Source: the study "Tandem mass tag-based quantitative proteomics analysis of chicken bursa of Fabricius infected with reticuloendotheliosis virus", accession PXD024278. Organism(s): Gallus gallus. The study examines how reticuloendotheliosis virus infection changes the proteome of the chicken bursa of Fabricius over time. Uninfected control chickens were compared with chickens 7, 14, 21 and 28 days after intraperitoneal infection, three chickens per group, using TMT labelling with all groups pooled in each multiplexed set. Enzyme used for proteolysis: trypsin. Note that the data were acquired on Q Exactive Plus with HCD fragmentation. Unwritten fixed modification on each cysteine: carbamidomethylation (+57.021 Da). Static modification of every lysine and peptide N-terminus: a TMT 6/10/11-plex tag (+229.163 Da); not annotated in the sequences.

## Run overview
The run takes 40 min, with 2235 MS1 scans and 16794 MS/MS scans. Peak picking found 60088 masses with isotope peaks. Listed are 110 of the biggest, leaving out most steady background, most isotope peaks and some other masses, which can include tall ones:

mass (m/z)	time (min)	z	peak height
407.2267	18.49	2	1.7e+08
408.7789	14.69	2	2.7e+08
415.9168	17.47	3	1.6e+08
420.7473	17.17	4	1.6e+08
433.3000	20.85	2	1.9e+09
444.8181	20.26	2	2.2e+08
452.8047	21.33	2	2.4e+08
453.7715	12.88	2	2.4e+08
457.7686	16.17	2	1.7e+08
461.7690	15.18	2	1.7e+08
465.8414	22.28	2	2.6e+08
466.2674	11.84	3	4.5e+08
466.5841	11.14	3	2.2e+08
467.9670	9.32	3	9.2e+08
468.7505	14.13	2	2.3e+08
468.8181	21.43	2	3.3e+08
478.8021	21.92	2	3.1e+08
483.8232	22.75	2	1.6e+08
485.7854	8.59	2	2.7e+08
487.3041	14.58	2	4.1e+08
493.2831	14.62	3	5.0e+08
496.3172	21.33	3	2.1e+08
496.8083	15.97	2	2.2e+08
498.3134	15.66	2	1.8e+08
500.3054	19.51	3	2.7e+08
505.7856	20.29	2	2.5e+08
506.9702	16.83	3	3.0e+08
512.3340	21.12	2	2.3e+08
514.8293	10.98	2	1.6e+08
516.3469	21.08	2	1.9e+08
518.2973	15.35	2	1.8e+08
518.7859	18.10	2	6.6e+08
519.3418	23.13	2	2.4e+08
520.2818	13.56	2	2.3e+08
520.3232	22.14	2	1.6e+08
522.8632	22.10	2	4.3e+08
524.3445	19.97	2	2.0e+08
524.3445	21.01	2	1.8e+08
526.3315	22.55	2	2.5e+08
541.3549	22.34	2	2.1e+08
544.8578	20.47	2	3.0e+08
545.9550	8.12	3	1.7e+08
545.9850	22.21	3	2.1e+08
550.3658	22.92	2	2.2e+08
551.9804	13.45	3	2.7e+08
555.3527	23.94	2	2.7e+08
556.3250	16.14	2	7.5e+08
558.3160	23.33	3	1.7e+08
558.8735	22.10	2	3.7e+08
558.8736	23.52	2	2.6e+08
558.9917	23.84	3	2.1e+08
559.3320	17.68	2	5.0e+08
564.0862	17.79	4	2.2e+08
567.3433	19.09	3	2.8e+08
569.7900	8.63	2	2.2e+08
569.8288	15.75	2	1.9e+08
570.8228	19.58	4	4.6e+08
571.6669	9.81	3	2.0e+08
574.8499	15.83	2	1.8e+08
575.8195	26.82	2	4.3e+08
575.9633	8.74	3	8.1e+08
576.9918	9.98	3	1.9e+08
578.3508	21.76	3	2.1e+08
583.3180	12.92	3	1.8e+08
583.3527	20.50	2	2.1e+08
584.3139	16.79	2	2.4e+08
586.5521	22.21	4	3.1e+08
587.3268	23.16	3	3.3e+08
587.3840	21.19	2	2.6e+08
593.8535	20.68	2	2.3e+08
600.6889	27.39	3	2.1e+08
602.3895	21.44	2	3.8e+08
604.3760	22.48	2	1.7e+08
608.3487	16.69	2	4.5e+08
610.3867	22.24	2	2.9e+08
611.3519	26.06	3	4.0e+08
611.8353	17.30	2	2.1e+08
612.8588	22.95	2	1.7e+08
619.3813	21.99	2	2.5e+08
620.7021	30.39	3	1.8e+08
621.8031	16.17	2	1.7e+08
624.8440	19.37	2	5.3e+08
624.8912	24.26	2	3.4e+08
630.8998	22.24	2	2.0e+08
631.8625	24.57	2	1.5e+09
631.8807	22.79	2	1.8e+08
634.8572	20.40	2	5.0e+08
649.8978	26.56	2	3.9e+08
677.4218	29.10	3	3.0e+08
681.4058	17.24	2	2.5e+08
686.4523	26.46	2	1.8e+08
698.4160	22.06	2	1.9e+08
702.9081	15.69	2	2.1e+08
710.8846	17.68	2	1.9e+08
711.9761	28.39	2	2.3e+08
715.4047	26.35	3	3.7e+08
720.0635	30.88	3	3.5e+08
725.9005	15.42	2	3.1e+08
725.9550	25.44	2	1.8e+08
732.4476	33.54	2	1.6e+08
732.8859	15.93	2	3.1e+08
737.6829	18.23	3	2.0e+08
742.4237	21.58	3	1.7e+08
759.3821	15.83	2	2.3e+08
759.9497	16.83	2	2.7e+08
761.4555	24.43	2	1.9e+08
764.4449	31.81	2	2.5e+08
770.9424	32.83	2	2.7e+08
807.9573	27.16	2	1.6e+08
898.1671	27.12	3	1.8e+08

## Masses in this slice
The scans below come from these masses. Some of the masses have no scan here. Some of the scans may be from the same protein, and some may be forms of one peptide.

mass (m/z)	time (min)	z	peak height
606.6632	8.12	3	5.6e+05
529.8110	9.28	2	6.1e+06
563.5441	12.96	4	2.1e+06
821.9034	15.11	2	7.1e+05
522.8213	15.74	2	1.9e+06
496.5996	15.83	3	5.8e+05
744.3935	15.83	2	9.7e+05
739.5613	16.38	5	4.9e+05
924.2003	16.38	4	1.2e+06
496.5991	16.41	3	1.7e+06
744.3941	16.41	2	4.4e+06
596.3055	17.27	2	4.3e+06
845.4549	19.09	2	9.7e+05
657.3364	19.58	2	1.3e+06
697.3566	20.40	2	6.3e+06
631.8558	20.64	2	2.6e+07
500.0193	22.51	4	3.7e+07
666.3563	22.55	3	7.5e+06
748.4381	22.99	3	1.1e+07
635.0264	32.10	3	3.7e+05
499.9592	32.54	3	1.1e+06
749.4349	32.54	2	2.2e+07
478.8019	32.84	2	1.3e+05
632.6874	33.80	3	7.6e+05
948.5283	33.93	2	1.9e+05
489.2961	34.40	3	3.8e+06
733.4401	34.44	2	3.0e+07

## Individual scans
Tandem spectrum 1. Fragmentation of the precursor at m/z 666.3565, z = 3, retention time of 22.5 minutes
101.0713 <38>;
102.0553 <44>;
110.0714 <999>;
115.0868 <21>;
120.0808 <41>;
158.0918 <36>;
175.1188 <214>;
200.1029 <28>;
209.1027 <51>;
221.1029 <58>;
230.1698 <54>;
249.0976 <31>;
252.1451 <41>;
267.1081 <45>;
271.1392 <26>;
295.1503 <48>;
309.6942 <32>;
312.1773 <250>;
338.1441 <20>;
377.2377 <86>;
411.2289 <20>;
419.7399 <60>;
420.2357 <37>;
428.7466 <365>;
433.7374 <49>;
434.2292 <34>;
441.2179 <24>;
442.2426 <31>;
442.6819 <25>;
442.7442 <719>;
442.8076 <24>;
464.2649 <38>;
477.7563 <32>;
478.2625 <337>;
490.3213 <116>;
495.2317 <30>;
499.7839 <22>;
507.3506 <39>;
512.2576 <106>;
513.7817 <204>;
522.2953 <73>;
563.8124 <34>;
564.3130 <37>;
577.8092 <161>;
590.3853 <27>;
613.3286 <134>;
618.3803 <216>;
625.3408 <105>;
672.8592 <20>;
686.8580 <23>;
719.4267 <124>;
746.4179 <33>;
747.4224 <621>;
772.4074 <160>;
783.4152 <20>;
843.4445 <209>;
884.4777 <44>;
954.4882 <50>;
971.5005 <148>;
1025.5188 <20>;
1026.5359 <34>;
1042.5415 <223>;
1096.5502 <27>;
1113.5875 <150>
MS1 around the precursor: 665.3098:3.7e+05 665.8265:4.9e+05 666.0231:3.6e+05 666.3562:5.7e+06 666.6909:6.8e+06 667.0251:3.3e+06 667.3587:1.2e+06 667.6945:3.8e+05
Top candidate: FLQEHAAQAFLAEHR
Probability correct: 99%
Alternative assignments: nothing close
Source protein: peptidylprolyl isomerase (FKBP25, Q90ZK7)
Matched peaks: 175.1188 = y1 +R | 312.1773 = y2 +H | 441.2179 = y3 +E | 512.2576 = y4 +A | 625.3408 = y5 +L | 772.4074 = y6 +F | 843.4445 = y7 +A | 971.5005 = y8 +Q | 1042.5415 = y9 +A | 1113.5875 = y10 +A | 377.2377 = b1 +F | 490.3213 = b2 +L | 618.3803 = b3 +Q | 747.4224 = b4 +E | 884.4777 = b5 +H | 442.7442 = b5(2+) | 478.2625 = b6(2+) +A | 513.7817 = b7(2+) +A | 577.8092 = b8(2+) +Q | 613.3286 = b9(2+) +A | 686.8580 = b10(2+) +F | 158.0918 = y1-NH3 | 295.1503 = y2-NH3 | 495.2317 = y4-NH3 | 1025.5188 = y9-NH3 | 1096.5502 = y10-NH3 | 433.7374 = b5-H2O(2+) | 434.2292 = b5-NH3(2+) | 590.3853 = a3 | 719.4267 = a4 | 200.1029 = internal-AQ | 209.1027 = internal-HA | 249.0976 = internal-EH-H2O | 267.1081 = internal-EH | 271.1392 = internal-AAQ | 338.1441 = internal-EHA | 101.0713 = immonium Q | 102.0553 = immonium E | 110.0714 = immonium H | 120.0808 = immonium F | 230.1698 = whole tag

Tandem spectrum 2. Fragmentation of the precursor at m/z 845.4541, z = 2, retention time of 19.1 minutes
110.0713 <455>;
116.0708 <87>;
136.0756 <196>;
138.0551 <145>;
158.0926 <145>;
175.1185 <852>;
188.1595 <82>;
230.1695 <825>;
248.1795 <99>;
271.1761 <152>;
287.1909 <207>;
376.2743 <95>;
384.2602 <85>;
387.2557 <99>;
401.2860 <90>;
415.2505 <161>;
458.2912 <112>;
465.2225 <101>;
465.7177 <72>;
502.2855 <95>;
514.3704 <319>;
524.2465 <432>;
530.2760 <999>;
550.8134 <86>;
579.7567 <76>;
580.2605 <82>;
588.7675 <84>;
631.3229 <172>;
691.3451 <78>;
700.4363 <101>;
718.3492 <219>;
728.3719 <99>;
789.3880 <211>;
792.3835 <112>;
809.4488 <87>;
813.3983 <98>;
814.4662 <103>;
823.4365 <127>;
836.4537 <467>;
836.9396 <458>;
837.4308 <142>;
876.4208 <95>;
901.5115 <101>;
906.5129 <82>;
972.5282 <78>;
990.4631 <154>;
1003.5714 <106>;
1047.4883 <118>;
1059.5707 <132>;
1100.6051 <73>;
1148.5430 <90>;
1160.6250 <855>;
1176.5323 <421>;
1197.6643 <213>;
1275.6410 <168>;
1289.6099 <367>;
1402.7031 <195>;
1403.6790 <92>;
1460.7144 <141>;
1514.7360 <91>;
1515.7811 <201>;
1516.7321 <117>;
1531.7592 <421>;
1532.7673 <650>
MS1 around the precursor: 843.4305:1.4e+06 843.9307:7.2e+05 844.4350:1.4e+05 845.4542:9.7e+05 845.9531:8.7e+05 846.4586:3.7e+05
Top candidate: GQDTSASNGELLLR
Probability correct: 99%
Alternative assignments: nothing close
Source protein: Mannose-6-phosphate isomerase (MPI, A0A1D5Q008)
Matched peaks: 175.1185 = y1 +R | 401.2860 = y3 +LL | 514.3704 = y4 +L | 700.4363 = y6 +GE | 814.4662 = y7 +N | 901.5115 = y8 +S | 972.5282 = y9 +A | 1059.5707 = y10 +S | 1160.6250 = y11 +T | 1275.6410 = y12 +D | 287.1909 = b1 +G | 415.2505 = b2 +Q | 530.2760 = b3 +D | 631.3229 = b4 +T | 718.3492 = b5 +S | 789.3880 = b6 +A | 876.4208 = b7 +S | 990.4631 = b8 +N | 1047.4883 = b9 +G | 1176.5323 = b10 +E | 1289.6099 = b11 +L | 1402.7031 = b12 +L | 1515.7811 = b13 +L | 158.0926 = y1-NH3 | 271.1761 = y2-NH3 | 384.2602 = y3-NH3 | 387.2557 = a2 | 502.2855 = a3 | 836.4537 = parent-H2O(2+) | 836.9396 = parent-NH3(2+) | 230.1695 = whole tag

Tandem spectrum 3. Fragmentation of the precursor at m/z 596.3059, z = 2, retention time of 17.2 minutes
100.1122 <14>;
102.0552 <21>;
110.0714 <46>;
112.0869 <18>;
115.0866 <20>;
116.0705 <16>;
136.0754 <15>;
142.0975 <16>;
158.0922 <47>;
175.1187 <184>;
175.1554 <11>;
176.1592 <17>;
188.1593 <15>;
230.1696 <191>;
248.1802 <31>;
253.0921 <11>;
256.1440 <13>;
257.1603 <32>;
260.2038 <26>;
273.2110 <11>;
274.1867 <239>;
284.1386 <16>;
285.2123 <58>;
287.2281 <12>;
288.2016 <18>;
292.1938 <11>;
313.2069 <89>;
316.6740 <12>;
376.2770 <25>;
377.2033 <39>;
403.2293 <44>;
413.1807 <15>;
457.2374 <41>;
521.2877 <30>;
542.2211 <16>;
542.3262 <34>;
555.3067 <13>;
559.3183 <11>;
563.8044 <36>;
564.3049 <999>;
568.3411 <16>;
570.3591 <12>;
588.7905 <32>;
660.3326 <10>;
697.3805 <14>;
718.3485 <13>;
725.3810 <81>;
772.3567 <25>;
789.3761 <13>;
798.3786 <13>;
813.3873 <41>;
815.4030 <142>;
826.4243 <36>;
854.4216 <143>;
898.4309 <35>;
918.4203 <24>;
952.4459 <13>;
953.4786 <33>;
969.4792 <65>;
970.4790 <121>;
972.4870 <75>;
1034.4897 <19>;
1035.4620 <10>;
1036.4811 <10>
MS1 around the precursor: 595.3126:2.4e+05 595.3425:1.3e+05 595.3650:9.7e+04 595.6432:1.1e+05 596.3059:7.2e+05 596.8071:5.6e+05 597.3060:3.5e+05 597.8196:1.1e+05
Top candidate: M(+15.99)PWEEVR
Probability correct: 99%
Alternative assignments: nothing close
Source protein: histidine--tRNA ligase (HARS1, A0A8V0YJZ5)
Matched peaks: 175.1187 = y1 +R | 274.1867 = y2 +V | 403.2293 = y3 +E | 718.3485 = y5 +WE | 815.4030 = y6 +P | 377.2033 = b1 +M(+15.99) | 660.3326 = b3 +PW | 789.3761 = b4 +E | 918.4203 = b5 +E | 158.0922 = y1-NH3 | 257.1603 = y2-NH3 | 798.3786 = y6-NH3 | 725.3810 = b4-CH4SO | 854.4216 = b5-CH4SO | 564.3049 = parent-CH4SO(2+) | 413.1807 = internal-PWE | 542.2211 = internal-PWEE | 102.0552 = immonium E | 112.0869 = immonium R-NH3 | 230.1696 = whole tag

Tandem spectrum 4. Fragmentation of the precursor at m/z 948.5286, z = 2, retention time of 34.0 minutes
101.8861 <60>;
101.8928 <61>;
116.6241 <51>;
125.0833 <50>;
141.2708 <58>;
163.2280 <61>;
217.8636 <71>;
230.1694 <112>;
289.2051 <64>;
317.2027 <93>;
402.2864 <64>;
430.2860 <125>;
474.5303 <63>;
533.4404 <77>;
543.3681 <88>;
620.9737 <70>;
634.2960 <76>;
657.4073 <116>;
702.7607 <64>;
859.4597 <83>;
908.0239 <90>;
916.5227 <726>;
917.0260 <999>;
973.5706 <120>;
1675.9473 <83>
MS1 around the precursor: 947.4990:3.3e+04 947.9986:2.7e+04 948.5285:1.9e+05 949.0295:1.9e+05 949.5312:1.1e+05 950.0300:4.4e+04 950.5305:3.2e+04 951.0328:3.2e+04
Top candidate: SLLNSDVGFVTM(+15.99)VLR
Probability correct: 90%
Alternative assignments: nothing close
Source protein: RNA helicase (DDX21, A0A8V0ZUQ0)
Matched peaks: 317.2027 = b1 +S | 430.2860 = b2 +L | 543.3681 = b3 +L | 657.4073 = b4 +N | 859.4597 = b6 +SD | 289.2051 = a1 | 402.2864 = a2 | 916.5227 = parent-CH4SO(2+) | 230.1694 = whole tag | 917.0260 = parent-CH4SO(2+) isotope

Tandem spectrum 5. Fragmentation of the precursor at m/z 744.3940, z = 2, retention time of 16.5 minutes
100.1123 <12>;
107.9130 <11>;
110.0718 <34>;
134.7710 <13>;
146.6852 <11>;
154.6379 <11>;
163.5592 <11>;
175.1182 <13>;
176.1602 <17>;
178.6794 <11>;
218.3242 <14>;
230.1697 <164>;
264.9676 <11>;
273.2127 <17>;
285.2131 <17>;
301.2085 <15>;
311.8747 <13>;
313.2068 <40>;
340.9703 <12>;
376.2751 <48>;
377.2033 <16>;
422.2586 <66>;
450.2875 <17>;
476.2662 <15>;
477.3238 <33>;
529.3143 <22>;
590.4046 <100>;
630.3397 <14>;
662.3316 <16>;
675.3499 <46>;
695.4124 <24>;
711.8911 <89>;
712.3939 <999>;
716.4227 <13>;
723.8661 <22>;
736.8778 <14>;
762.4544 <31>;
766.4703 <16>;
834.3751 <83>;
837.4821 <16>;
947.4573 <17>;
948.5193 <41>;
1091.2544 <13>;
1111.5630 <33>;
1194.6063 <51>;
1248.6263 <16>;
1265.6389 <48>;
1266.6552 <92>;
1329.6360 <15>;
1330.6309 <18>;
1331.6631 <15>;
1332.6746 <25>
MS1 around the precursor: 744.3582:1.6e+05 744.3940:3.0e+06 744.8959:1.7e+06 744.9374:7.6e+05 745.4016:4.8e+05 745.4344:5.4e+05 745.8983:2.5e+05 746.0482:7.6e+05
Top candidate: M(+15.99)YGEGDLTK
Probability correct: 90%
Alternative assignments: nothing close
Source protein: ATP synthase peripheral stalk subunit F6, mitochondrial (ATP5J, A0A8V0Y237)
Matched peaks: 376.2751 = y1 +K | 477.3238 = y2 +T | 590.4046 = y3 +L | 762.4544 = y5 +GD | 948.5193 = y7 +GE | 1111.5630 = y8 +Y | 377.2033 = b1 +M(+15.99) | 476.2662 = b2-CH4SO | 662.3316 = b4-CH4SO | 712.3939 = parent-CH4SO(2+) | 230.1697 = whole tag

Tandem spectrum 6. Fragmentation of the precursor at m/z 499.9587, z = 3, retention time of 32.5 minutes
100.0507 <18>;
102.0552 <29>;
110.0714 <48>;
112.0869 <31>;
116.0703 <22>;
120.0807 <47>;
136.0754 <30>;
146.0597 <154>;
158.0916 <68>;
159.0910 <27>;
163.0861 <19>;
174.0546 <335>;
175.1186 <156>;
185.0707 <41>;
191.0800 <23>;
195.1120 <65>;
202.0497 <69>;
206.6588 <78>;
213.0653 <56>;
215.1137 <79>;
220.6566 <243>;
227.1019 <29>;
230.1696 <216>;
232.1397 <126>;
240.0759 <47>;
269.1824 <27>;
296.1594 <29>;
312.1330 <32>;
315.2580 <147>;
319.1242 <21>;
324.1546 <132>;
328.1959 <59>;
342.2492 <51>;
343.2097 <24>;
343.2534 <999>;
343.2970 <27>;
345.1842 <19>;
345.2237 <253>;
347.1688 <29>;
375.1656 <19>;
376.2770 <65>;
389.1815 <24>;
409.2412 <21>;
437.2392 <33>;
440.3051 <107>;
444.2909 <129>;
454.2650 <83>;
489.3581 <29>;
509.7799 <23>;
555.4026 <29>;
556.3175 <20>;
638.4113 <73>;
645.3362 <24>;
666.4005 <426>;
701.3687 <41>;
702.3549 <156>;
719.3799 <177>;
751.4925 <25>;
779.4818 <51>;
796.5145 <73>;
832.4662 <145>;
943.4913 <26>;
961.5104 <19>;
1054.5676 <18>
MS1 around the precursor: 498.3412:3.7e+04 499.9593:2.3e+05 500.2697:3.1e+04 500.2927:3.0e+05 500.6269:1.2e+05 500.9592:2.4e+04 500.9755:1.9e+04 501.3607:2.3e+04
Top candidate: LPPELW(+31.99)GVLGR
Probability correct: 85%
Alternative assignments: something unlisted, 15%
Source protein: Calpain small subunit (O42134)
Matched peaks: 175.1186 = y1 +R | 232.1397 = y2 +G | 345.2237 = y3 +L | 444.2909 = y4 +V | 719.3799 = y6 +W(+31.99)G | 832.4662 = y7 +L | 961.5104 = y8 +E | 343.2534 = b1 +L | 440.3051 = b2 +P | 666.4005 = b4 +PE | 779.4818 = b5 +L | 1054.5676 = b7 +W(+31.99)G | 158.0916 = y1-NH3 | 215.1137 = y2-NH3 | 328.1959 = y3-NH3 | 702.3549 = y6-NH3 | 943.4913 = y8-H2O | 315.2580 = a1 | 751.4925 = a5 | 195.1120 = internal-PP | 227.1019 = internal-PE | 324.1546 = internal-PPE | 375.1656 = internal-W(+31.99)GV | 389.1815 = internal-LW(+31.99)G | 437.2392 = internal-PPEL | 102.0552 = immonium E | 112.0869 = immonium R-NH3 | 159.0910 = immonium W | 230.1696 = whole tag

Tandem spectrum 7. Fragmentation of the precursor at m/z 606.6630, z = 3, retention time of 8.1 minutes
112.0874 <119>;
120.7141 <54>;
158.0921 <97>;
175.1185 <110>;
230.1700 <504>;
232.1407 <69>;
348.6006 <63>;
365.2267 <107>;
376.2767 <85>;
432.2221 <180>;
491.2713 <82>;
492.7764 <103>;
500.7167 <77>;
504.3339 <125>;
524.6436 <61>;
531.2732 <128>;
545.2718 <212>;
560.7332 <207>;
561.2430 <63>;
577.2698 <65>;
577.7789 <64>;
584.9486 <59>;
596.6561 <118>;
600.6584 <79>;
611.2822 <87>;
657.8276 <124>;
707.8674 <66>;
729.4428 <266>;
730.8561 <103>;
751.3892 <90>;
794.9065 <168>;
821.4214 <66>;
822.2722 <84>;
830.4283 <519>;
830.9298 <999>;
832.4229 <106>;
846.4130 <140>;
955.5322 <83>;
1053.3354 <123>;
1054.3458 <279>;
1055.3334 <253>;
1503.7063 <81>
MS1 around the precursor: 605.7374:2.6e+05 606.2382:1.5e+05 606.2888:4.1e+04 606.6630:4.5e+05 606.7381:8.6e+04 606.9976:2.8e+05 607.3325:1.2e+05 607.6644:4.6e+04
Top candidate: SSSSERPEPQQK
Probability correct: 99%
Alternative assignments: nothing close
Source protein: non-specific serine/threonine protein kinase (SRPK2, A0A8V0Y5U1)
Matched peaks: 376.2767 = y1 +K | 504.3339 = y2 +Q | 729.4428 = y4 +PQ | 365.2267 = y4(2+) | 955.5322 = y6 +PE | 707.8674 = y10(2+) | 751.3892 = y11(2+) +S | 491.2713 = b3 +SSS | 432.2221 = b6(2+) +SER | 545.2718 = b8(2+) +PE | 657.8276 = b10(2+) +PQ | 846.4130 = b6-NH3 | 600.6584 = parent-H2O(3+) | 112.0874 = immonium R-NH3 | 230.1700 = whole tag

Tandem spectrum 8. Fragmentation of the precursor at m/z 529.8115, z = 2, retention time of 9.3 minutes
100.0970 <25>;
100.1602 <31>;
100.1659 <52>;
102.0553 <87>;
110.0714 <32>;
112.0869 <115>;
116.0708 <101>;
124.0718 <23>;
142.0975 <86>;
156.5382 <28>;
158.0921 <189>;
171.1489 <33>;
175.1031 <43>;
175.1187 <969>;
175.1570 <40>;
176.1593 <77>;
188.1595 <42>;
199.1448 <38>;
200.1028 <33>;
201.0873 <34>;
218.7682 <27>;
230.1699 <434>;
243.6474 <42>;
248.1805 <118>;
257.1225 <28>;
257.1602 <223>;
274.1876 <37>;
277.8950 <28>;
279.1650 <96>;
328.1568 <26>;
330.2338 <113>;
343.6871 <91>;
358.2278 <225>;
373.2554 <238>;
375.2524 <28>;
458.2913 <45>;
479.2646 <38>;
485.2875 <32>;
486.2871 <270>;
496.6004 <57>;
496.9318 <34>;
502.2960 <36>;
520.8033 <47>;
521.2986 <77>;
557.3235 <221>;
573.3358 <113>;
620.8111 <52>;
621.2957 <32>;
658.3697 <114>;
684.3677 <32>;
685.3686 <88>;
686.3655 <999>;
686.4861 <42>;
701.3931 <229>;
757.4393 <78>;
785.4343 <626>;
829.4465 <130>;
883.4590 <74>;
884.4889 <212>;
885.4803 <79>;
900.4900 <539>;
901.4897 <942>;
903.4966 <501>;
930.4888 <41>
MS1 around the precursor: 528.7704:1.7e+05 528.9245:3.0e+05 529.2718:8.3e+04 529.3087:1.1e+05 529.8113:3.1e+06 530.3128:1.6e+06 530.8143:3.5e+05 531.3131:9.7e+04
Top candidate: QQAEVVR
Probability correct: 99%
Alternative assignments: nothing close
Source protein: histidine--tRNA ligase (HARS1, A0A8V0YJZ5)
Matched peaks: 175.1187 = y1 +R | 274.1876 = y2 +V | 373.2554 = y3 +V | 502.2960 = y4 +E | 573.3358 = y5 +A | 701.3931 = y6 +Q | 358.2278 = b1 +Q | 486.2871 = b2 +Q | 557.3235 = b3 +A | 686.3655 = b4 +E | 785.4343 = b5 +V | 158.0921 = y1-NH3 | 257.1602 = y2-NH3 | 684.3677 = y6-NH3 | 330.2338 = a1 | 458.2913 = a2 | 658.3697 = a4 | 757.4393 = a5 | 520.8033 = parent-H2O(2+) | 521.2986 = parent-NH3(2+) | 171.1489 = internal-VV-CO | 199.1448 = internal-VV | 200.1028 = internal-QA | 201.0873 = internal-AE | 102.0553 = immonium E | 112.0869 = immonium R-NH3 | 230.1699 = whole tag

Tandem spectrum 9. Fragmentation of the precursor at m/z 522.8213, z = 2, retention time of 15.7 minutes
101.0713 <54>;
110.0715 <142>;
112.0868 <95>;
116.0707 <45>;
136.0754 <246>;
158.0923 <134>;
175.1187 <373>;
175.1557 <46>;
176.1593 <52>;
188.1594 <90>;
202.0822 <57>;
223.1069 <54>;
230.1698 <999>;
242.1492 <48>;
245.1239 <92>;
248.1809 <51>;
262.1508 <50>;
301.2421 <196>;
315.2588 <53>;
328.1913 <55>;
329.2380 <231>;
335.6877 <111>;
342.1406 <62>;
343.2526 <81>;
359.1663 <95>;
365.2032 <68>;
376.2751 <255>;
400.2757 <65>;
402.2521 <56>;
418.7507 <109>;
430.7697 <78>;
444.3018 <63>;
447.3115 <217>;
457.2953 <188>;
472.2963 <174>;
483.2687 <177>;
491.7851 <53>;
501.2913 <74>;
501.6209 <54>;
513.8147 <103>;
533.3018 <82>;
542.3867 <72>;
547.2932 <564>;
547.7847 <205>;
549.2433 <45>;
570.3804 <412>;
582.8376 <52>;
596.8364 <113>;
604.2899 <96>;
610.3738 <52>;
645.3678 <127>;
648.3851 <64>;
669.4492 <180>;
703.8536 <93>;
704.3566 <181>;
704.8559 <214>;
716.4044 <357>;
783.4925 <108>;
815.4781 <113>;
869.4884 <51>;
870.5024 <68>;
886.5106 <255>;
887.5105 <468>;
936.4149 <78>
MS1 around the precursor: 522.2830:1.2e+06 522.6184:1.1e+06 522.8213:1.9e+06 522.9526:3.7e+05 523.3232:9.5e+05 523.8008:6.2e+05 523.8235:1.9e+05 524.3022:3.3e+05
Top candidate: VAGIVNSR
Probability correct: 99%
Alternative assignments: nothing close
Source protein: RING-type E3 ubiquitin transferase (RNF123, A0A8V1A7T1)
Matched peaks: 175.1187 = y1 +R | 262.1508 = y2 +S | 645.3678 = y6 | 716.4044 = y7 +A | 329.2380 = b1 +V | 400.2757 = b2 +A | 457.2953 = b3 +G | 570.3804 = b4 +I | 669.4492 = b5 +V | 783.4925 = b6 +N | 158.0923 = y1-NH3 | 245.1239 = y2-NH3 | 359.1663 = y3-NH3 | 301.2421 = a1 | 542.3867 = a4 | 513.8147 = parent-H2O(2+) | 242.1492 = internal-AGI | 112.0868 = immonium R-NH3 | 230.1698 = whole tag

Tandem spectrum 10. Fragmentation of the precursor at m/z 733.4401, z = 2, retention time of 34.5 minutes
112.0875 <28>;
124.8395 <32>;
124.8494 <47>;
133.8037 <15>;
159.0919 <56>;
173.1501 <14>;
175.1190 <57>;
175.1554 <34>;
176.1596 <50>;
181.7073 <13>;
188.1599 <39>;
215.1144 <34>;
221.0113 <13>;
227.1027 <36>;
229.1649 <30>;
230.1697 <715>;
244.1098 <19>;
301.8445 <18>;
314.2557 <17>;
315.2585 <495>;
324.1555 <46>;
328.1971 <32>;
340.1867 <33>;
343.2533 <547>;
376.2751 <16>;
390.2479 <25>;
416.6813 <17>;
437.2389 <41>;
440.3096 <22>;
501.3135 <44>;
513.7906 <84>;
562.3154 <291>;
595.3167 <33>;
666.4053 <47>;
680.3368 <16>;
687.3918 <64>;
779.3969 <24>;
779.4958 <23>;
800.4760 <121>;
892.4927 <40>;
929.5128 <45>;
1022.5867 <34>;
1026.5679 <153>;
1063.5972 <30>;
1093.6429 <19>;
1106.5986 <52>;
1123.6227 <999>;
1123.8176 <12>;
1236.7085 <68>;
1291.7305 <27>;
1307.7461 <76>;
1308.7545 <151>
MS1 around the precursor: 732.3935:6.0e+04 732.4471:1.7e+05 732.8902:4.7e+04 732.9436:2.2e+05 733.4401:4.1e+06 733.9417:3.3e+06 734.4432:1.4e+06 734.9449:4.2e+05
Relative to scan 6, this peptide measures about 31.99 Da lighter. Shared peaks include that scan's b1, b2, b4 and y1. Moved by the same mass: that scan's b7 to 1022.5867, y6 to 687.3918, y7 to 800.4760, y8 to 929.5128.
Top candidate: LPPELWGVLGR
Probability correct: 99%
Alternative assignments: nothing close
Source protein: Calpain small subunit (O42134)
Matched peaks: 175.1190 = y1 +R | 501.3135 = y5 | 687.3918 = y6 +W | 800.4760 = y7 +L | 929.5128 = y8 +E | 1026.5679 = y9 +P | 513.7906 = y9(2+) | 1123.6227 = y10 +P | 562.3154 = y10(2+) | 343.2533 = b1 +L | 440.3096 = b2 +P | 666.4053 = b4 +PE | 1022.5867 = b7 +LWG | 215.1144 = y2-NH3 | 328.1971 = y3-NH3 | 1106.5986 = y10-NH3 | 315.2585 = a1 | 227.1027 = internal-PE | 244.1098 = internal-WG | 324.1555 = internal-PPE | 340.1867 = internal-PEL | 437.2389 = internal-PPEL | 680.3368 = internal-PPELWG | 112.0875 = immonium R-NH3 | 159.0919 = immonium W | 230.1697 = whole tag

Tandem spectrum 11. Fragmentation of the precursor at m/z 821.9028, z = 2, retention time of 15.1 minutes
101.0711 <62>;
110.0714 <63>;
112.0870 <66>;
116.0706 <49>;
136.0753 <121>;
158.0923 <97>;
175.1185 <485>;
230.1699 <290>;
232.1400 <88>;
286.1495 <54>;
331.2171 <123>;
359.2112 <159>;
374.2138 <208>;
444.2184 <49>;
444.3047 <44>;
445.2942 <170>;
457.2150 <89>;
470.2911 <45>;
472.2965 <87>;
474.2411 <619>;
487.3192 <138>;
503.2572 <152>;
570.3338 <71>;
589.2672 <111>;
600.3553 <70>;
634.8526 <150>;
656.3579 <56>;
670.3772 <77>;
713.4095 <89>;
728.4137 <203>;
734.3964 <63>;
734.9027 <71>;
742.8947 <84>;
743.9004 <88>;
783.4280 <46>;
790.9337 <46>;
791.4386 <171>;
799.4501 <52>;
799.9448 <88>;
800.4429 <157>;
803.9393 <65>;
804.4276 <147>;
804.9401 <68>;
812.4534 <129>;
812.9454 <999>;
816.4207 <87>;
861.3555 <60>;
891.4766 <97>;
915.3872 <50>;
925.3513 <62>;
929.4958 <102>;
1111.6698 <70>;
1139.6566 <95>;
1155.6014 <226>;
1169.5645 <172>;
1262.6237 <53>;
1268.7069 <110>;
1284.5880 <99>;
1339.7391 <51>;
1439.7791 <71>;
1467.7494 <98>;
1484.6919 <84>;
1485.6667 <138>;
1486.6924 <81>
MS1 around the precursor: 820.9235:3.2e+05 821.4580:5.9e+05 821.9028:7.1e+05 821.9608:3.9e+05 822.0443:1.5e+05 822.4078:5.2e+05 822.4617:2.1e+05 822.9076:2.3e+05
Top candidate: ELQQYYN(+0.98)NQGR
Probability correct: 99%
Alternative assignments: nothing close
Source protein: Interferon regulatory factor 8 (IRF8, Q90871)
Matched peaks: 175.1185 = y1 +R | 232.1400 = y2 +G | 474.2411 = y4 +NQ | 589.2672 = y5 +N(+0.98) | 915.3872 = y7 +YY | 1284.5880 = y10 +LQQ | 359.2112 = b1 +E | 472.2965 = b2 +L | 600.3553 = b3 +Q | 728.4137 = b4 +Q | 891.4766 = b5 +Y | 1169.5645 = b7 +YN(+0.98) | 158.0923 = y1-NH3 | 457.2150 = y4-NH3 | 331.2171 = a1 | 444.3047 = a2 | 101.0711 = immonium Q | 112.0870 = immonium R-NH3 | 136.0753 = immonium Y | 230.1699 = whole tag

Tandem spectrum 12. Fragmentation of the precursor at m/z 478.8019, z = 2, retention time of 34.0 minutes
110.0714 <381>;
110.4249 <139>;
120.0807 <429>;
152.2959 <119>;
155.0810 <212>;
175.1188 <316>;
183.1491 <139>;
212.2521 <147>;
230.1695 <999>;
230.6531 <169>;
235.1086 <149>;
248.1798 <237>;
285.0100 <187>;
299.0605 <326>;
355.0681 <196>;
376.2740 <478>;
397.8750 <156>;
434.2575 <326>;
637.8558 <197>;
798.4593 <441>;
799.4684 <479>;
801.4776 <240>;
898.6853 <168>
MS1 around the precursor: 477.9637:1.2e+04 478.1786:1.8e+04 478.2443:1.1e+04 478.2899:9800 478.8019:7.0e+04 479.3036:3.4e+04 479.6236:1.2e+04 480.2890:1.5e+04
Top candidate: unassigned

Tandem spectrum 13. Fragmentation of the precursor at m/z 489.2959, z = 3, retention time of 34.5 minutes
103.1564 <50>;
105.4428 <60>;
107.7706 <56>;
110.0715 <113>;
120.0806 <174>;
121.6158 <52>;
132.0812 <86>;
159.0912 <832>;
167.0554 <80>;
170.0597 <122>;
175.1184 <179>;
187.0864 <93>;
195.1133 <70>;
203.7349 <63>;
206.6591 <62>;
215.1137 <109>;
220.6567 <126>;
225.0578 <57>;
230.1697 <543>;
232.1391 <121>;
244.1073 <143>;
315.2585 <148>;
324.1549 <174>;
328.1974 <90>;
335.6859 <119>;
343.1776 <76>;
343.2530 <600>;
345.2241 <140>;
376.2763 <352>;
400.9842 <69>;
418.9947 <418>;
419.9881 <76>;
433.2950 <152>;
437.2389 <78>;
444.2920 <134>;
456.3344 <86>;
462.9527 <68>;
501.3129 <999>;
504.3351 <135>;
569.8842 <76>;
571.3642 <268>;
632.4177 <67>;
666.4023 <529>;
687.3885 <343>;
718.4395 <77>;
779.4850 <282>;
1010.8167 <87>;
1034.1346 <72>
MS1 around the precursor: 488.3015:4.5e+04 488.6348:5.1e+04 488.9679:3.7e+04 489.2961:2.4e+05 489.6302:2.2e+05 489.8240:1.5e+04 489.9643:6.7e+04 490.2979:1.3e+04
The same neutral mass as scan 10, at another charge and at about the same time. The peaks in common include that scan's b1, b4, y1, y5 and y6.
Top candidate: LPPELWGVLGR
Probability correct: 99%
Alternative assignments: nothing close
Source protein: Calpain small subunit (O42134)
Matched peaks: 175.1184 = y1 +R | 232.1391 = y2 +G | 345.2241 = y3 +L | 444.2920 = y4 +V | 501.3129 = y5 +G | 687.3885 = y6 +W | 343.2530 = b1 +L | 666.4023 = b4 +PPE | 779.4850 = b5 +L | 215.1137 = y2-NH3 | 328.1974 = y3-NH3 | 335.6859 = y6-NH3(2+) | 315.2585 = a1 | 195.1133 = internal-PP | 244.1073 = internal-WG | 324.1549 = internal-PPE | 343.1776 = internal-WGV | 437.2389 = internal-PPEL | 159.0912 = immonium W | 230.1697 = whole tag

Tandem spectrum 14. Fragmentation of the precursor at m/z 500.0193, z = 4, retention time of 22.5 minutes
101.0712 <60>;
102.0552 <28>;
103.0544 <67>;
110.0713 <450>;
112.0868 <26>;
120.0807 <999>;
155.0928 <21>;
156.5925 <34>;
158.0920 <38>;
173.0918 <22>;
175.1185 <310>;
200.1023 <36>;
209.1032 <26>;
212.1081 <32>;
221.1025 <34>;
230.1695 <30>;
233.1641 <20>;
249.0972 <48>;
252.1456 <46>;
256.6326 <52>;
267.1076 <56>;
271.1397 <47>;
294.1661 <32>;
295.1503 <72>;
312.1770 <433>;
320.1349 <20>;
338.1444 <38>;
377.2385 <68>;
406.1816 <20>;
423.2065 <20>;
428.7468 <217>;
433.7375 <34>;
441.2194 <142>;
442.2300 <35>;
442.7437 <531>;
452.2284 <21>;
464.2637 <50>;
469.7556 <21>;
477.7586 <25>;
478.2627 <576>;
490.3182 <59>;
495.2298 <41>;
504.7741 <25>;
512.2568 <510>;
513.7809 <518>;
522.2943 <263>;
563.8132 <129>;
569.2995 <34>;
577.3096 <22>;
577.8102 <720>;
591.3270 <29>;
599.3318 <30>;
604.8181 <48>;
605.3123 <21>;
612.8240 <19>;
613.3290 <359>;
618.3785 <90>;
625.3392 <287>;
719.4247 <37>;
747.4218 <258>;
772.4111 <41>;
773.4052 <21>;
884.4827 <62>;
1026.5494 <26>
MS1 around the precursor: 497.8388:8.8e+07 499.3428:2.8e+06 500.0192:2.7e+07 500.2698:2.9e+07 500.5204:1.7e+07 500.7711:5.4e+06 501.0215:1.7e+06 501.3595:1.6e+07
Same neutral mass as scan 1, in a different charge state and at about the same time. Shared peaks include that scan's b8(2+), b9(2+), y1, y2, y3, y4, y5 and y6.
Top candidate: FLQEHAAQAFLAEHR
Probability correct: 99%
Alternative assignments: nothing close
Source protein: peptidylprolyl isomerase (FKBP25, Q90ZK7)
Matched peaks: 175.1185 = y1 +R | 312.1770 = y2 +H | 156.5925 = y2(2+) | 441.2194 = y3 +E | 512.2568 = y4 +A | 256.6326 = y4(2+) | 625.3392 = y5 +L | 772.4111 = y6 +F | 377.2385 = b1 +F | 490.3182 = b2 +L | 618.3785 = b3 +Q | 747.4218 = b4 +E | 884.4827 = b5 +H | 442.7437 = b5(2+) | 478.2627 = b6(2+) +A | 1026.5494 = b7 +A | 513.7809 = b7(2+) | 577.8102 = b8(2+) +Q | 613.3290 = b9(2+) +A | 158.0920 = y1-NH3 | 294.1661 = y2-H2O | 295.1503 = y2-NH3 | 423.2065 = y3-H2O | 212.1081 = y3-H2O(2+) | 495.2298 = y4-NH3 | 433.7375 = b5-H2O(2+) | 504.7741 = b7-H2O(2+) | 569.2995 = b8-NH3(2+) | 604.8181 = b9-NH3(2+) | 719.4247 = a4 | 200.1023 = internal-AQ | 209.1032 = internal-HA | 249.0972 = internal-EH-H2O | 267.1076 = internal-EH | 271.1397 = internal-AAQ | 320.1349 = internal-EHA-H2O | 338.1444 = internal-EHA | 101.0712 = immonium Q | 102.0552 = immonium E | 110.0713 = immonium H | 112.0868 = immonium R-NH3 | 120.0807 = immonium F | 230.1695 = whole tag

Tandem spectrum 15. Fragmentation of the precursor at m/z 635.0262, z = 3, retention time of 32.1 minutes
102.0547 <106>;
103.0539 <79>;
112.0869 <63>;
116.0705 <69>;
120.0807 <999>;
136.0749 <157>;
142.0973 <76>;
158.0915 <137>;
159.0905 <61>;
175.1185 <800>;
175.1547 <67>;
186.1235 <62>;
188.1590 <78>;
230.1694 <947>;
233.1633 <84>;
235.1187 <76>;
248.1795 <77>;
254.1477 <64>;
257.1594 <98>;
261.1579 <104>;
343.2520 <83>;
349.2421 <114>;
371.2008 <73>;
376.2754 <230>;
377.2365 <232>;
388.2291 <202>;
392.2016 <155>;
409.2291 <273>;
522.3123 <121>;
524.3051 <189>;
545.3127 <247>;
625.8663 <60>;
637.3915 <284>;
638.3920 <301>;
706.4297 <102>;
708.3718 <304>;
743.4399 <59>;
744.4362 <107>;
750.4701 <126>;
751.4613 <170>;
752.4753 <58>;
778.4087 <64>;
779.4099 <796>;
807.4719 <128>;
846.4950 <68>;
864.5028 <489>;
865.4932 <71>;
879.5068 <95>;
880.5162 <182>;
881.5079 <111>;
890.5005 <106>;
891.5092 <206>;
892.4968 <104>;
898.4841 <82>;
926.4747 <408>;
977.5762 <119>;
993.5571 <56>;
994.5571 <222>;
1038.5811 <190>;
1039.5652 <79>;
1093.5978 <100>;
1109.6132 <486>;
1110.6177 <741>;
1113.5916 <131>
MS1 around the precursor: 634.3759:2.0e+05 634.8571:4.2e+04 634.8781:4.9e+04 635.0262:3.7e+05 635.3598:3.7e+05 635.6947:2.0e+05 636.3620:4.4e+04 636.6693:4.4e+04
Top candidate: ISDYAFLGTALLPHR
Probability correct: 99%
Alternative assignments: nothing close
Source protein: Acyl-coenzyme A thioesterase 8 (ACOT8, A0A8V0YMJ0)
Matched peaks: 175.1185 = y1 +R | 409.2291 = y3 +PH | 522.3123 = y4 +L | 706.4297 = y6 +AL | 807.4719 = y7 +T | 864.5028 = y8 +G | 977.5762 = y9 +L | 343.2520 = b1 +I | 545.3127 = b3 +SD | 708.3718 = b4 +Y | 779.4099 = b5 +A | 926.4747 = b6 +F | 1039.5652 = b7 +L | 158.0915 = y1-NH3 | 392.2016 = y3-NH3 | 846.4950 = y8-H2O | 898.4841 = a6 | 233.1633 = internal-FL-CO | 235.1187 = internal-PH | 261.1579 = internal-FL | 112.0869 = immonium R-NH3 | 120.0807 = immonium F | 136.0749 = immonium Y | 230.1694 = whole tag

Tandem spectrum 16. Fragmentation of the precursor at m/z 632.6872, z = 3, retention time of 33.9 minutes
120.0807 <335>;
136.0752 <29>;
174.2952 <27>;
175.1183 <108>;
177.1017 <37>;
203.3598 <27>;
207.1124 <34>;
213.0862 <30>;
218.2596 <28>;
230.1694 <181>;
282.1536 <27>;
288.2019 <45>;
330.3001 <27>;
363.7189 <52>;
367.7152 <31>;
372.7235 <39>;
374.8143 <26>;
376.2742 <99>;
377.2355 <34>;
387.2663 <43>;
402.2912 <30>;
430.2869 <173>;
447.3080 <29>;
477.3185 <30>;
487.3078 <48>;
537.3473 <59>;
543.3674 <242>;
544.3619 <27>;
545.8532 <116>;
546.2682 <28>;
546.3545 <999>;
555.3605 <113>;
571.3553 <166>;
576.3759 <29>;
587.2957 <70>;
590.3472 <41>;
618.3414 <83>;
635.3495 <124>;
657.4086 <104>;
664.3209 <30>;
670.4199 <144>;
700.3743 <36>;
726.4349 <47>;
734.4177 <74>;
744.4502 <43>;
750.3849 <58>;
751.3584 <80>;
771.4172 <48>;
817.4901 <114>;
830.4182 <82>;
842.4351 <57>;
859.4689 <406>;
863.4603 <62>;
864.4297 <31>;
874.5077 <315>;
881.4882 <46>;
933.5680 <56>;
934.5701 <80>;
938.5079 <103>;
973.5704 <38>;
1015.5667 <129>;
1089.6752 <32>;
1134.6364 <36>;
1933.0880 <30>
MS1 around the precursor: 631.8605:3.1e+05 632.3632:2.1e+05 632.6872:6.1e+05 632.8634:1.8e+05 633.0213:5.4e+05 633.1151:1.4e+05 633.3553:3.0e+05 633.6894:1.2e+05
The same neutral mass as scan 4, in a different charge state and at about the same time. The peaks in common include that scan's b2, b3, b4 and b6.
Top candidate: SLLNSDVGFVTM(+15.99)VLR
Probability correct: 99%
Alternative assignments: nothing close
Source protein: RNA helicase (DDX21, A0A8V0ZUQ0)
Matched peaks: 175.1183 = y1 +R | 288.2019 = y2 +L | 387.2663 = y3 +V | 635.3495 = y5 +TM(+15.99) | 734.4177 = y6 +V | 367.7152 = y6(2+) | 881.4882 = y7 +F | 938.5079 = y8 +G | 430.2869 = b2 +SL | 543.3674 = b3 +L | 657.4086 = b4 +N | 744.4502 = b5 +S | 859.4689 = b6 +D | 1015.5667 = b8 +VG | 571.3553 = y5-CH4SO | 670.4199 = y6-CH4SO | 817.4901 = y7-CH4SO | 874.5077 = y8-CH4SO | 726.4349 = b5-H2O | 842.4351 = b6-NH3 | 402.2912 = a2 | 120.0807 = immonium F | 230.1694 = whole tag

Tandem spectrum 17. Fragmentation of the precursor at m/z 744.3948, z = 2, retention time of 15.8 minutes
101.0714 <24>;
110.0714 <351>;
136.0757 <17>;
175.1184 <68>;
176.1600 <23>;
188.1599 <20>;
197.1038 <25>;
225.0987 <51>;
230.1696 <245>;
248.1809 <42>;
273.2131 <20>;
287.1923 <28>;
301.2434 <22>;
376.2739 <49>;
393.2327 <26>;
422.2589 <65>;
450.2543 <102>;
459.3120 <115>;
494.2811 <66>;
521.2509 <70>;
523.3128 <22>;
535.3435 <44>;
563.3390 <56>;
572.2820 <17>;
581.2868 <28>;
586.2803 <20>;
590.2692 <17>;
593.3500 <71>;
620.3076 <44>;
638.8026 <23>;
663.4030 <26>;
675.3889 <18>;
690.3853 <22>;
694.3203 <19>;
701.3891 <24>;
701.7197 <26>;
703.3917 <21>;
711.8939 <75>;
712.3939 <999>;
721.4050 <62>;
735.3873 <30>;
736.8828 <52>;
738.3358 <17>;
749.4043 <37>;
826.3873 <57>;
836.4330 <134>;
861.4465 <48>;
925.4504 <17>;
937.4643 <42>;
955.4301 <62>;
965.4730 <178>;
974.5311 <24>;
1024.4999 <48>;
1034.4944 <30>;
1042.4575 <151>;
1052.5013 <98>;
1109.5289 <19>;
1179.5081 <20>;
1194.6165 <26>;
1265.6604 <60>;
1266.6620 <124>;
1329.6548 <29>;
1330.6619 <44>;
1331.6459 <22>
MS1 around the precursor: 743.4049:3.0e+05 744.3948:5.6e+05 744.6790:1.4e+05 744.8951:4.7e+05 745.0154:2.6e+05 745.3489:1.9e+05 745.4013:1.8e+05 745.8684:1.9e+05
Top candidate: GYIGETDM(+15.99)K
Probability correct: 90%
Alternative assignments: nothing close
Source protein: Acyl-coenzyme A thioesterase 8 (ACOT8, A0A8V0YMJ0)
Matched peaks: 376.2739 = y1 +K | 523.3128 = y2 +M(+15.99) | 925.4504 = y6 | 287.1923 = b1 +G | 450.2543 = b2 +Y | 563.3390 = b3 +I | 749.4043 = b5 +GE | 965.4730 = b7 +TD | 459.3120 = y2-CH4SO | 675.3889 = y4-CH4SO | 861.4465 = y6-CH4SO | 974.5311 = y7-CH4SO | 422.2589 = a2 | 535.3435 = a3 | 721.4050 = a5 | 712.3939 = parent-CH4SO(2+) | 735.3873 = parent-H2O(2+) | 136.0757 = immonium Y | 230.1696 = whole tag

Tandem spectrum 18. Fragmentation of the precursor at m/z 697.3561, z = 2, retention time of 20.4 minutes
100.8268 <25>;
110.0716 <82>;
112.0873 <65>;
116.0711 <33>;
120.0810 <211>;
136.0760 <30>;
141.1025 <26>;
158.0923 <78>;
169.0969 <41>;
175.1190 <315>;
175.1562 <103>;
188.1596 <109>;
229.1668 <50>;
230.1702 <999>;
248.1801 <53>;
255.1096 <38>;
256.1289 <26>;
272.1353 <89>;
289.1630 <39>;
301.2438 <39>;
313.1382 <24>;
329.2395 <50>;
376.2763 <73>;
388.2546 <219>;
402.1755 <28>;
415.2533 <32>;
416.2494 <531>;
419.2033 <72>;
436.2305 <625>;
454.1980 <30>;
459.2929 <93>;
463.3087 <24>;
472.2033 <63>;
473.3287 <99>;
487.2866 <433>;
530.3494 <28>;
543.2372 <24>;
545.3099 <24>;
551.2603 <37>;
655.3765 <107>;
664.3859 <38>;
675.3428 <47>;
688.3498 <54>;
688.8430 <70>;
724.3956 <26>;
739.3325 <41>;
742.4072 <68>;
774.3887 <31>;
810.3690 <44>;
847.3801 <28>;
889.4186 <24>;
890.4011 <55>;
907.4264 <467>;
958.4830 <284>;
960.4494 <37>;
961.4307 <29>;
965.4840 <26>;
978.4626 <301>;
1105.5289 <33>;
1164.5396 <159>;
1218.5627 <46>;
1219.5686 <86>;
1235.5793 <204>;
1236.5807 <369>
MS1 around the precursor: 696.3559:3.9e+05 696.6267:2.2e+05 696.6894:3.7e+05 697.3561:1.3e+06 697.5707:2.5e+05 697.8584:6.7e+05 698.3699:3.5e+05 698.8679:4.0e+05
Top candidate: WAPASTDFNR
Probability correct: 99%
Alternative assignments: nothing close
Source protein: Ubiquitin-conjugating enzyme E2 J1 (UBE2J1, A0A8V0XGC1)
Matched peaks: 175.1190 = y1 +R | 289.1630 = y2 +N | 436.2305 = y3 +F | 551.2603 = y4 +D | 739.3325 = y6 +ST | 810.3690 = y7 +A | 907.4264 = y8 +P | 978.4626 = y9 +A | 416.2494 = b1 +W | 487.2866 = b2 +A | 655.3765 = b4 +PA | 742.4072 = b5 +S | 958.4830 = b7 +TD | 158.0923 = y1-NH3 | 272.1353 = y2-NH3 | 419.2033 = y3-NH3 | 889.4186 = y8-H2O | 890.4011 = y8-NH3 | 960.4494 = y9-H2O | 961.4307 = y9-NH3 | 724.3956 = b5-H2O | 388.2546 = a1 | 459.2929 = a2 | 688.3498 = parent-H2O(2+) | 688.8430 = parent-NH3(2+) | 141.1025 = internal-AP-CO | 169.0969 = internal-AP | 256.1289 = internal-PAS | 472.2033 = internal-PASTD | 112.0873 = immonium R-NH3 | 120.0810 = immonium F | 230.1702 = whole tag

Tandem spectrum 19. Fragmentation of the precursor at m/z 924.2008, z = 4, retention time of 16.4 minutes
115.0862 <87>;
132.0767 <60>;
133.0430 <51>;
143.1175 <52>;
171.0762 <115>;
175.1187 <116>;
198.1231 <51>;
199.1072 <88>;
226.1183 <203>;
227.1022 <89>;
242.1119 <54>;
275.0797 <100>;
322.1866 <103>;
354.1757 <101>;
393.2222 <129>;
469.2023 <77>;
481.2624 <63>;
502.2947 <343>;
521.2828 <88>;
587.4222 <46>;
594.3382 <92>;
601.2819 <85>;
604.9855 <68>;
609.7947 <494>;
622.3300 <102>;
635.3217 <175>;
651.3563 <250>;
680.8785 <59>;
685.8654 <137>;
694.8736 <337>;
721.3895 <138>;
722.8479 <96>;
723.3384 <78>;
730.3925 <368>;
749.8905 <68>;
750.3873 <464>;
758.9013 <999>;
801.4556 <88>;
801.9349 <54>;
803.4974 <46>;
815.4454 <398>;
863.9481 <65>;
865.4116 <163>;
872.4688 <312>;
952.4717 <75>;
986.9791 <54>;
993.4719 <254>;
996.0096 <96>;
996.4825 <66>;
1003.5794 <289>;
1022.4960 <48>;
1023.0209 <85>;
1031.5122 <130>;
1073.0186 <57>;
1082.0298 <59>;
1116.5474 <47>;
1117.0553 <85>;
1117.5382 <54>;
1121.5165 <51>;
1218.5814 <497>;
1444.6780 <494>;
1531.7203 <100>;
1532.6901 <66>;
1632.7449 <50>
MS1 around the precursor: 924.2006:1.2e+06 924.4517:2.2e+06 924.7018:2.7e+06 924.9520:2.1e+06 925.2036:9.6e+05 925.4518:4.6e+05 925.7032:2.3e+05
Top candidate: KSEAEPSNSAGLNCSATSPEPQQDGATQAFR
Probability correct: 99%
Alternative assignments: nothing close
Source protein: Ubiquitin-conjugating enzyme E2 J1 (UBE2J1, A0A8V0XGC1)
Matched peaks: 175.1187 = y1 +R | 322.1866 = y2 +F | 393.2222 = y3 +A | 521.2828 = y4 +Q | 622.3300 = y5 +T | 750.3873 = y7 +GA | 865.4116 = y8 +D | 993.4719 = y9 +Q | 1121.5165 = y10 +Q | 1218.5814 = y11 +P | 609.7947 = y11(2+) | 1444.6780 = y13 +PE | 722.8479 = y13(2+) | 1531.7203 = y14 +S | 1632.7449 = y15 +T | 587.4222 = b1 +K | 803.4974 = b3 +SE | 1003.5794 = b5 +AE | 502.2947 = b5(2+) | 594.3382 = b7(2+) +PS | 651.3563 = b8(2+) +N | 694.8736 = b9(2+) +S | 730.3925 = b10(2+) +A | 758.9013 = b11(2+) +G | 815.4454 = b12(2+) +L | 872.4688 = b13(2+) +N | 952.4717 = b14(2+) +C | 996.0096 = b15(2+) +S | 1031.5122 = b16(2+) +A | 1082.0298 = b17(2+) +T | 601.2819 = y11-NH3(2+) | 685.8654 = b9-H2O(2+) | 721.3895 = b10-H2O(2+) | 749.8905 = b11-H2O(2+) | 863.9481 = b13-NH3(2+) | 986.9791 = b15-H2O(2+) | 1022.4960 = b16-H2O(2+) | 1073.0186 = b17-H2O(2+) | 1116.5474 = b18-H2O(2+) | 1117.0553 = b18-NH3(2+) | 198.1231 = internal-PQ-CO | 199.1072 = internal-EP-CO | 226.1183 = internal-PQ | 227.1022 = internal-EP | 275.0797 = internal-NC | 354.1757 = internal-PQQ | 469.2023 = internal-PQQD | 133.0430 = immonium C(cam)

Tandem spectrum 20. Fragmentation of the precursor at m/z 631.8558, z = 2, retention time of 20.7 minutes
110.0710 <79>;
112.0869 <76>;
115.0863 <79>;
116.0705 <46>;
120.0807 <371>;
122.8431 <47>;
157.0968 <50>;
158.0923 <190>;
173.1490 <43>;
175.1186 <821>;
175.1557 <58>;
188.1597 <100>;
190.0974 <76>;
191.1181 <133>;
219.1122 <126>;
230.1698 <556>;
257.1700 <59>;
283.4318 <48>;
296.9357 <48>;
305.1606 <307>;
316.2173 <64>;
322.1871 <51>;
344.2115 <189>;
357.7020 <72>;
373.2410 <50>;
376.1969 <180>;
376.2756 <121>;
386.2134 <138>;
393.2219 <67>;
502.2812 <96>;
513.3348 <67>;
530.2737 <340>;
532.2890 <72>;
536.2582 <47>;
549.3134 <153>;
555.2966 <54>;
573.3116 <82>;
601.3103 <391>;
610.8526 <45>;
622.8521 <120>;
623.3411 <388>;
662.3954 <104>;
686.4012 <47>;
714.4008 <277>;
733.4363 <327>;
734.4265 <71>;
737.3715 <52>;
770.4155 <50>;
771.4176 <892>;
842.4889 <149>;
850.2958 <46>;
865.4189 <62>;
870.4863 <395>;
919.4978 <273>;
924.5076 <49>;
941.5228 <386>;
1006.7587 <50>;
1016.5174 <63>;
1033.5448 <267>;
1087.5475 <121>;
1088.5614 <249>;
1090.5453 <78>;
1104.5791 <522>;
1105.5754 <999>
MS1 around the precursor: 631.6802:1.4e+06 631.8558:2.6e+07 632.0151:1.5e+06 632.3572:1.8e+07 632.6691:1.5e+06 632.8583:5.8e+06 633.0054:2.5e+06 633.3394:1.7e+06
Top candidate: NGEALGVAFR
Probability correct: 99%
Alternative assignments: nothing close
Source protein: Nuclear calmodulin-binding protein (URP, Q9YHD2)
Matched peaks: 175.1186 = y1 +R | 322.1871 = y2 +F | 393.2219 = y3 +A | 549.3134 = y5 +GV | 662.3954 = y6 +L | 733.4363 = y7 +A | 919.4978 = y9 +GE | 344.2115 = b1 +N | 530.2737 = b3 +GE | 601.3103 = b4 +A | 714.4008 = b5 +L | 771.4176 = b6 +G | 870.4863 = b7 +V | 941.5228 = b8 +A | 158.0923 = y1-NH3 | 305.1606 = y2-NH3 | 376.1969 = y3-NH3 | 532.2890 = y5-NH3 | 924.5076 = b8-NH3 | 316.2173 = a1 | 373.2410 = a2 | 502.2812 = a3 | 686.4012 = a5 | 842.4889 = a7 | 622.8521 = parent-H2O(2+) | 623.3411 = parent-NH3(2+) | 157.0968 = internal-GV | 191.1181 = internal-AF-CO | 219.1122 = internal-AF | 112.0869 = immonium R-NH3 | 120.0807 = immonium F | 230.1698 = whole tag

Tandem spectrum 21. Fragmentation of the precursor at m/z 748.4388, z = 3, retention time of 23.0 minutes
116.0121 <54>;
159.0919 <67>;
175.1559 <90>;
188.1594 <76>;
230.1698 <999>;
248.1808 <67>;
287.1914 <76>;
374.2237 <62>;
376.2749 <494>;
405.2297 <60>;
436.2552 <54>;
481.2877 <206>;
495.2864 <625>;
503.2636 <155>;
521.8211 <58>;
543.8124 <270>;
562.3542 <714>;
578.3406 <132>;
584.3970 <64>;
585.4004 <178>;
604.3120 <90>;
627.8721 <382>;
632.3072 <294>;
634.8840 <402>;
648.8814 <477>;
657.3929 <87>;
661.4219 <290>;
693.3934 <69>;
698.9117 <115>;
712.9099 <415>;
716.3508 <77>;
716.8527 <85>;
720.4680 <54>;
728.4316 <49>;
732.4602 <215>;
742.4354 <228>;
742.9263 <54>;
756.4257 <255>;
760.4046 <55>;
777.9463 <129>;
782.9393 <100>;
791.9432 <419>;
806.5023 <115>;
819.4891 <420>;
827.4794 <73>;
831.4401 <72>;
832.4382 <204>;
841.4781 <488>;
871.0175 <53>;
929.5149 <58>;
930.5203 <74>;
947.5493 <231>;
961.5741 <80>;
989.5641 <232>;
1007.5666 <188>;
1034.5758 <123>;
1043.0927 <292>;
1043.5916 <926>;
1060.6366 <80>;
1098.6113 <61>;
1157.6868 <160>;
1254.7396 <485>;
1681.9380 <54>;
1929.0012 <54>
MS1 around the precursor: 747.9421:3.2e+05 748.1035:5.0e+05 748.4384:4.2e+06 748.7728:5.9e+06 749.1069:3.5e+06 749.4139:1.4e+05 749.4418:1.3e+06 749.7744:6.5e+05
Top candidate: GSEEKPPLQSAVWK
Probability correct: 99%
Alternative assignments: nothing close
Source protein: Prenylcysteine oxidase 1 (PCYOX1, A0A8V0Z6I7)
Matched peaks: 376.2749 = y1 +K | 562.3542 = y2 +W | 661.4219 = y3 +V | 732.4602 = y4 +A | 819.4891 = y5 +S | 947.5493 = y6 +Q | 1060.6366 = y7 +L | 1157.6868 = y8 +P | 1254.7396 = y9 +P | 627.8721 = y9(2+) | 806.5023 = y10(2+) +K | 871.0175 = y11(2+) +E | 287.1914 = b1 +G | 374.2237 = b2 +S | 503.2636 = b3 +E | 632.3072 = b4 +E | 989.5641 = b5 +K | 495.2864 = b5(2+) | 543.8124 = b6(2+) +P | 648.8814 = b8(2+) +PL | 712.9099 = b9(2+) +Q | 756.4257 = b10(2+) +S | 791.9432 = b11(2+) +A | 1681.9380 = b12 +V | 841.4781 = b12(2+) | 930.5203 = y6-NH3 | 782.9393 = b11-H2O(2+) | 604.3120 = a4 | 961.5741 = a5 | 742.4354 = parent-H2O(3+) | 436.2552 = internal-PPLQ | 159.0919 = immonium W | 230.1698 = whole tag

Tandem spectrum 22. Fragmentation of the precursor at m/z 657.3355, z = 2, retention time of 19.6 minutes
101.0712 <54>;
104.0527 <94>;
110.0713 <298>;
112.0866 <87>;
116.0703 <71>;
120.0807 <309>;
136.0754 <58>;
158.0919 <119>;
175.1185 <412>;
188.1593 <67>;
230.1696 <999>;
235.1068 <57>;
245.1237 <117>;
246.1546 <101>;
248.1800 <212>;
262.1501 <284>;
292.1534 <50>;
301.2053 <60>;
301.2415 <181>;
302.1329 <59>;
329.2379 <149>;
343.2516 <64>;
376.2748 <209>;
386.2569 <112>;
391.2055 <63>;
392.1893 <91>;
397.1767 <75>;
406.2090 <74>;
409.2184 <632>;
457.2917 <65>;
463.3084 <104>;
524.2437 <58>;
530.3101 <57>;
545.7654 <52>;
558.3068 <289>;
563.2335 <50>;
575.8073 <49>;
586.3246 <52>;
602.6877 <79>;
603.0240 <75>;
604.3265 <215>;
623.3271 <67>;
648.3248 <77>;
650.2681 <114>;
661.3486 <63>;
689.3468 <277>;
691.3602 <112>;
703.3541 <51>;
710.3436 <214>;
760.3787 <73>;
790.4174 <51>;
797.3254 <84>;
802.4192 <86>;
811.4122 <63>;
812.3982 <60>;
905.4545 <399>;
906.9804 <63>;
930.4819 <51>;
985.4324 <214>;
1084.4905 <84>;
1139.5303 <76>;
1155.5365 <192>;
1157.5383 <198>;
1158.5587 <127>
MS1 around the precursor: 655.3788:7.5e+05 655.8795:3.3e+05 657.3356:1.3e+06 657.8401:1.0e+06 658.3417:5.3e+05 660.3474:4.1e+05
Top candidate: VGW(+31.99)SVDFSR
Probability correct: 90%
Alternative assignments: nothing close
Source protein: Nuclear calmodulin-binding protein (URP, Q9YHD2)
Matched peaks: 175.1185 = y1 +R | 262.1501 = y2 +S | 409.2184 = y3 +F | 524.2437 = y4 +D | 710.3436 = y6 +SV | 985.4324 = y8 +GW(+31.99) | 329.2379 = b1 +V | 386.2569 = b2 +G | 604.3265 = b3 +W(+31.99) | 691.3602 = b4 +S | 905.4545 = b6 +VD | 158.0919 = y1-NH3 | 245.1237 = y2-NH3 | 391.2055 = y3-H2O | 392.1893 = y3-NH3 | 301.2415 = a1 | 648.3248 = parent-H2O(2+) | 235.1068 = internal-FS | 302.1329 = internal-SVD | 112.0866 = immonium R-NH3 | 120.0807 = immonium F | 230.1696 = whole tag

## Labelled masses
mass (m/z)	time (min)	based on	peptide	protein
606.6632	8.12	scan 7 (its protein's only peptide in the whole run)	SSSSERPEPQQK	SRPK2 (rests on one peptide)
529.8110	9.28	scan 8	QQAEVVR	HARS1
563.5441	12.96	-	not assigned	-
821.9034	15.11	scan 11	ELQQYYN(+0.98)NQGR	IRF8
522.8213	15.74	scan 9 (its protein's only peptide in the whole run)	VAGIVNSR	RNF123 (rests on one peptide)
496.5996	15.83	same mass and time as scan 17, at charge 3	GYIGETDM(+15.99)K	ACOT8
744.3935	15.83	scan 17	GYIGETDM(+15.99)K	ACOT8
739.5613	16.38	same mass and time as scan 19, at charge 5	KSEAEPSNSAGLNCSATSPEPQQDGATQAFR	UBE2J1
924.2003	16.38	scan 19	KSEAEPSNSAGLNCSATSPEPQQDGATQAFR	UBE2J1
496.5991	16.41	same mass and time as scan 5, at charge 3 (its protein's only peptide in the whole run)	M(+15.99)YGEGDLTK	ATP5J (rests on one peptide)
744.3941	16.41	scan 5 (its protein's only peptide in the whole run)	M(+15.99)YGEGDLTK	ATP5J (rests on one peptide)
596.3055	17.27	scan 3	M(+15.99)PWEEVR	HARS1
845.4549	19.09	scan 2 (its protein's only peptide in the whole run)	GQDTSASNGELLLR	MPI (rests on one peptide)
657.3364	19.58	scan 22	VGW(+31.99)SVDFSR	URP
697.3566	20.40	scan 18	WAPASTDFNR	UBE2J1
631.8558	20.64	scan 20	NGEALGVAFR	URP
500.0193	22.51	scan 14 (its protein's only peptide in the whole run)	FLQEHAAQAFLAEHR	FKBP25 (rests on one peptide)
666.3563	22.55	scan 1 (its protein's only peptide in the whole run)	FLQEHAAQAFLAEHR	FKBP25 (rests on one peptide)
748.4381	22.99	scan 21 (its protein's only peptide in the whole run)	GSEEKPPLQSAVWK	PCYOX1 (rests on one peptide)
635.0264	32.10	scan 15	ISDYAFLGTALLPHR	ACOT8
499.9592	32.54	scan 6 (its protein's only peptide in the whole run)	LPPELW(+31.99)GVLGR	Calpain small subunit (O42134) (rests on one peptide)
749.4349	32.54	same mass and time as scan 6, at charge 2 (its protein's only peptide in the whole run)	LPPELW(+31.99)GVLGR	Calpain small subunit (O42134) (rests on one peptide)
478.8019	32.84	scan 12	not assigned	-
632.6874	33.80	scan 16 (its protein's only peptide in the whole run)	SLLNSDVGFVTM(+15.99)VLR	DDX21 (rests on one peptide)
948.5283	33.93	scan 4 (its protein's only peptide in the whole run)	SLLNSDVGFVTM(+15.99)VLR	DDX21 (rests on one peptide)
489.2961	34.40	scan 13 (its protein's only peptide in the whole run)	LPPELWGVLGR	Calpain small subunit (O42134) (rests on one peptide)
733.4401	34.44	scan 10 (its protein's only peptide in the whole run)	LPPELWGVLGR	Calpain small subunit (O42134) (rests on one peptide)

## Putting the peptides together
- Scans 3 and 8: 2 peptides of histidine--tRNA ligase (HARS1, A0A8V0YJZ5). These scans cover residues 9-15 and 240-246 of its 501 residues.
- Scans 15 and 17: 2 peptides of Acyl-coenzyme A thioesterase 8 (ACOT8, A0A8V0YMJ0). These scans cover residues 271-279 and 288-302 of its 376 residues.
- Scans 18 and 19: 2 peptides of Ubiquitin-conjugating enzyme E2 J1 (UBE2J1, A0A8V0XGC1). These scans cover residues 196-226 and 270-279 of its 319 residues.
- Scans 20 and 22: 2 peptides of Nuclear calmodulin-binding protein (URP, Q9YHD2). These scans cover residues 297-305 and 362-371 of its 757 residues.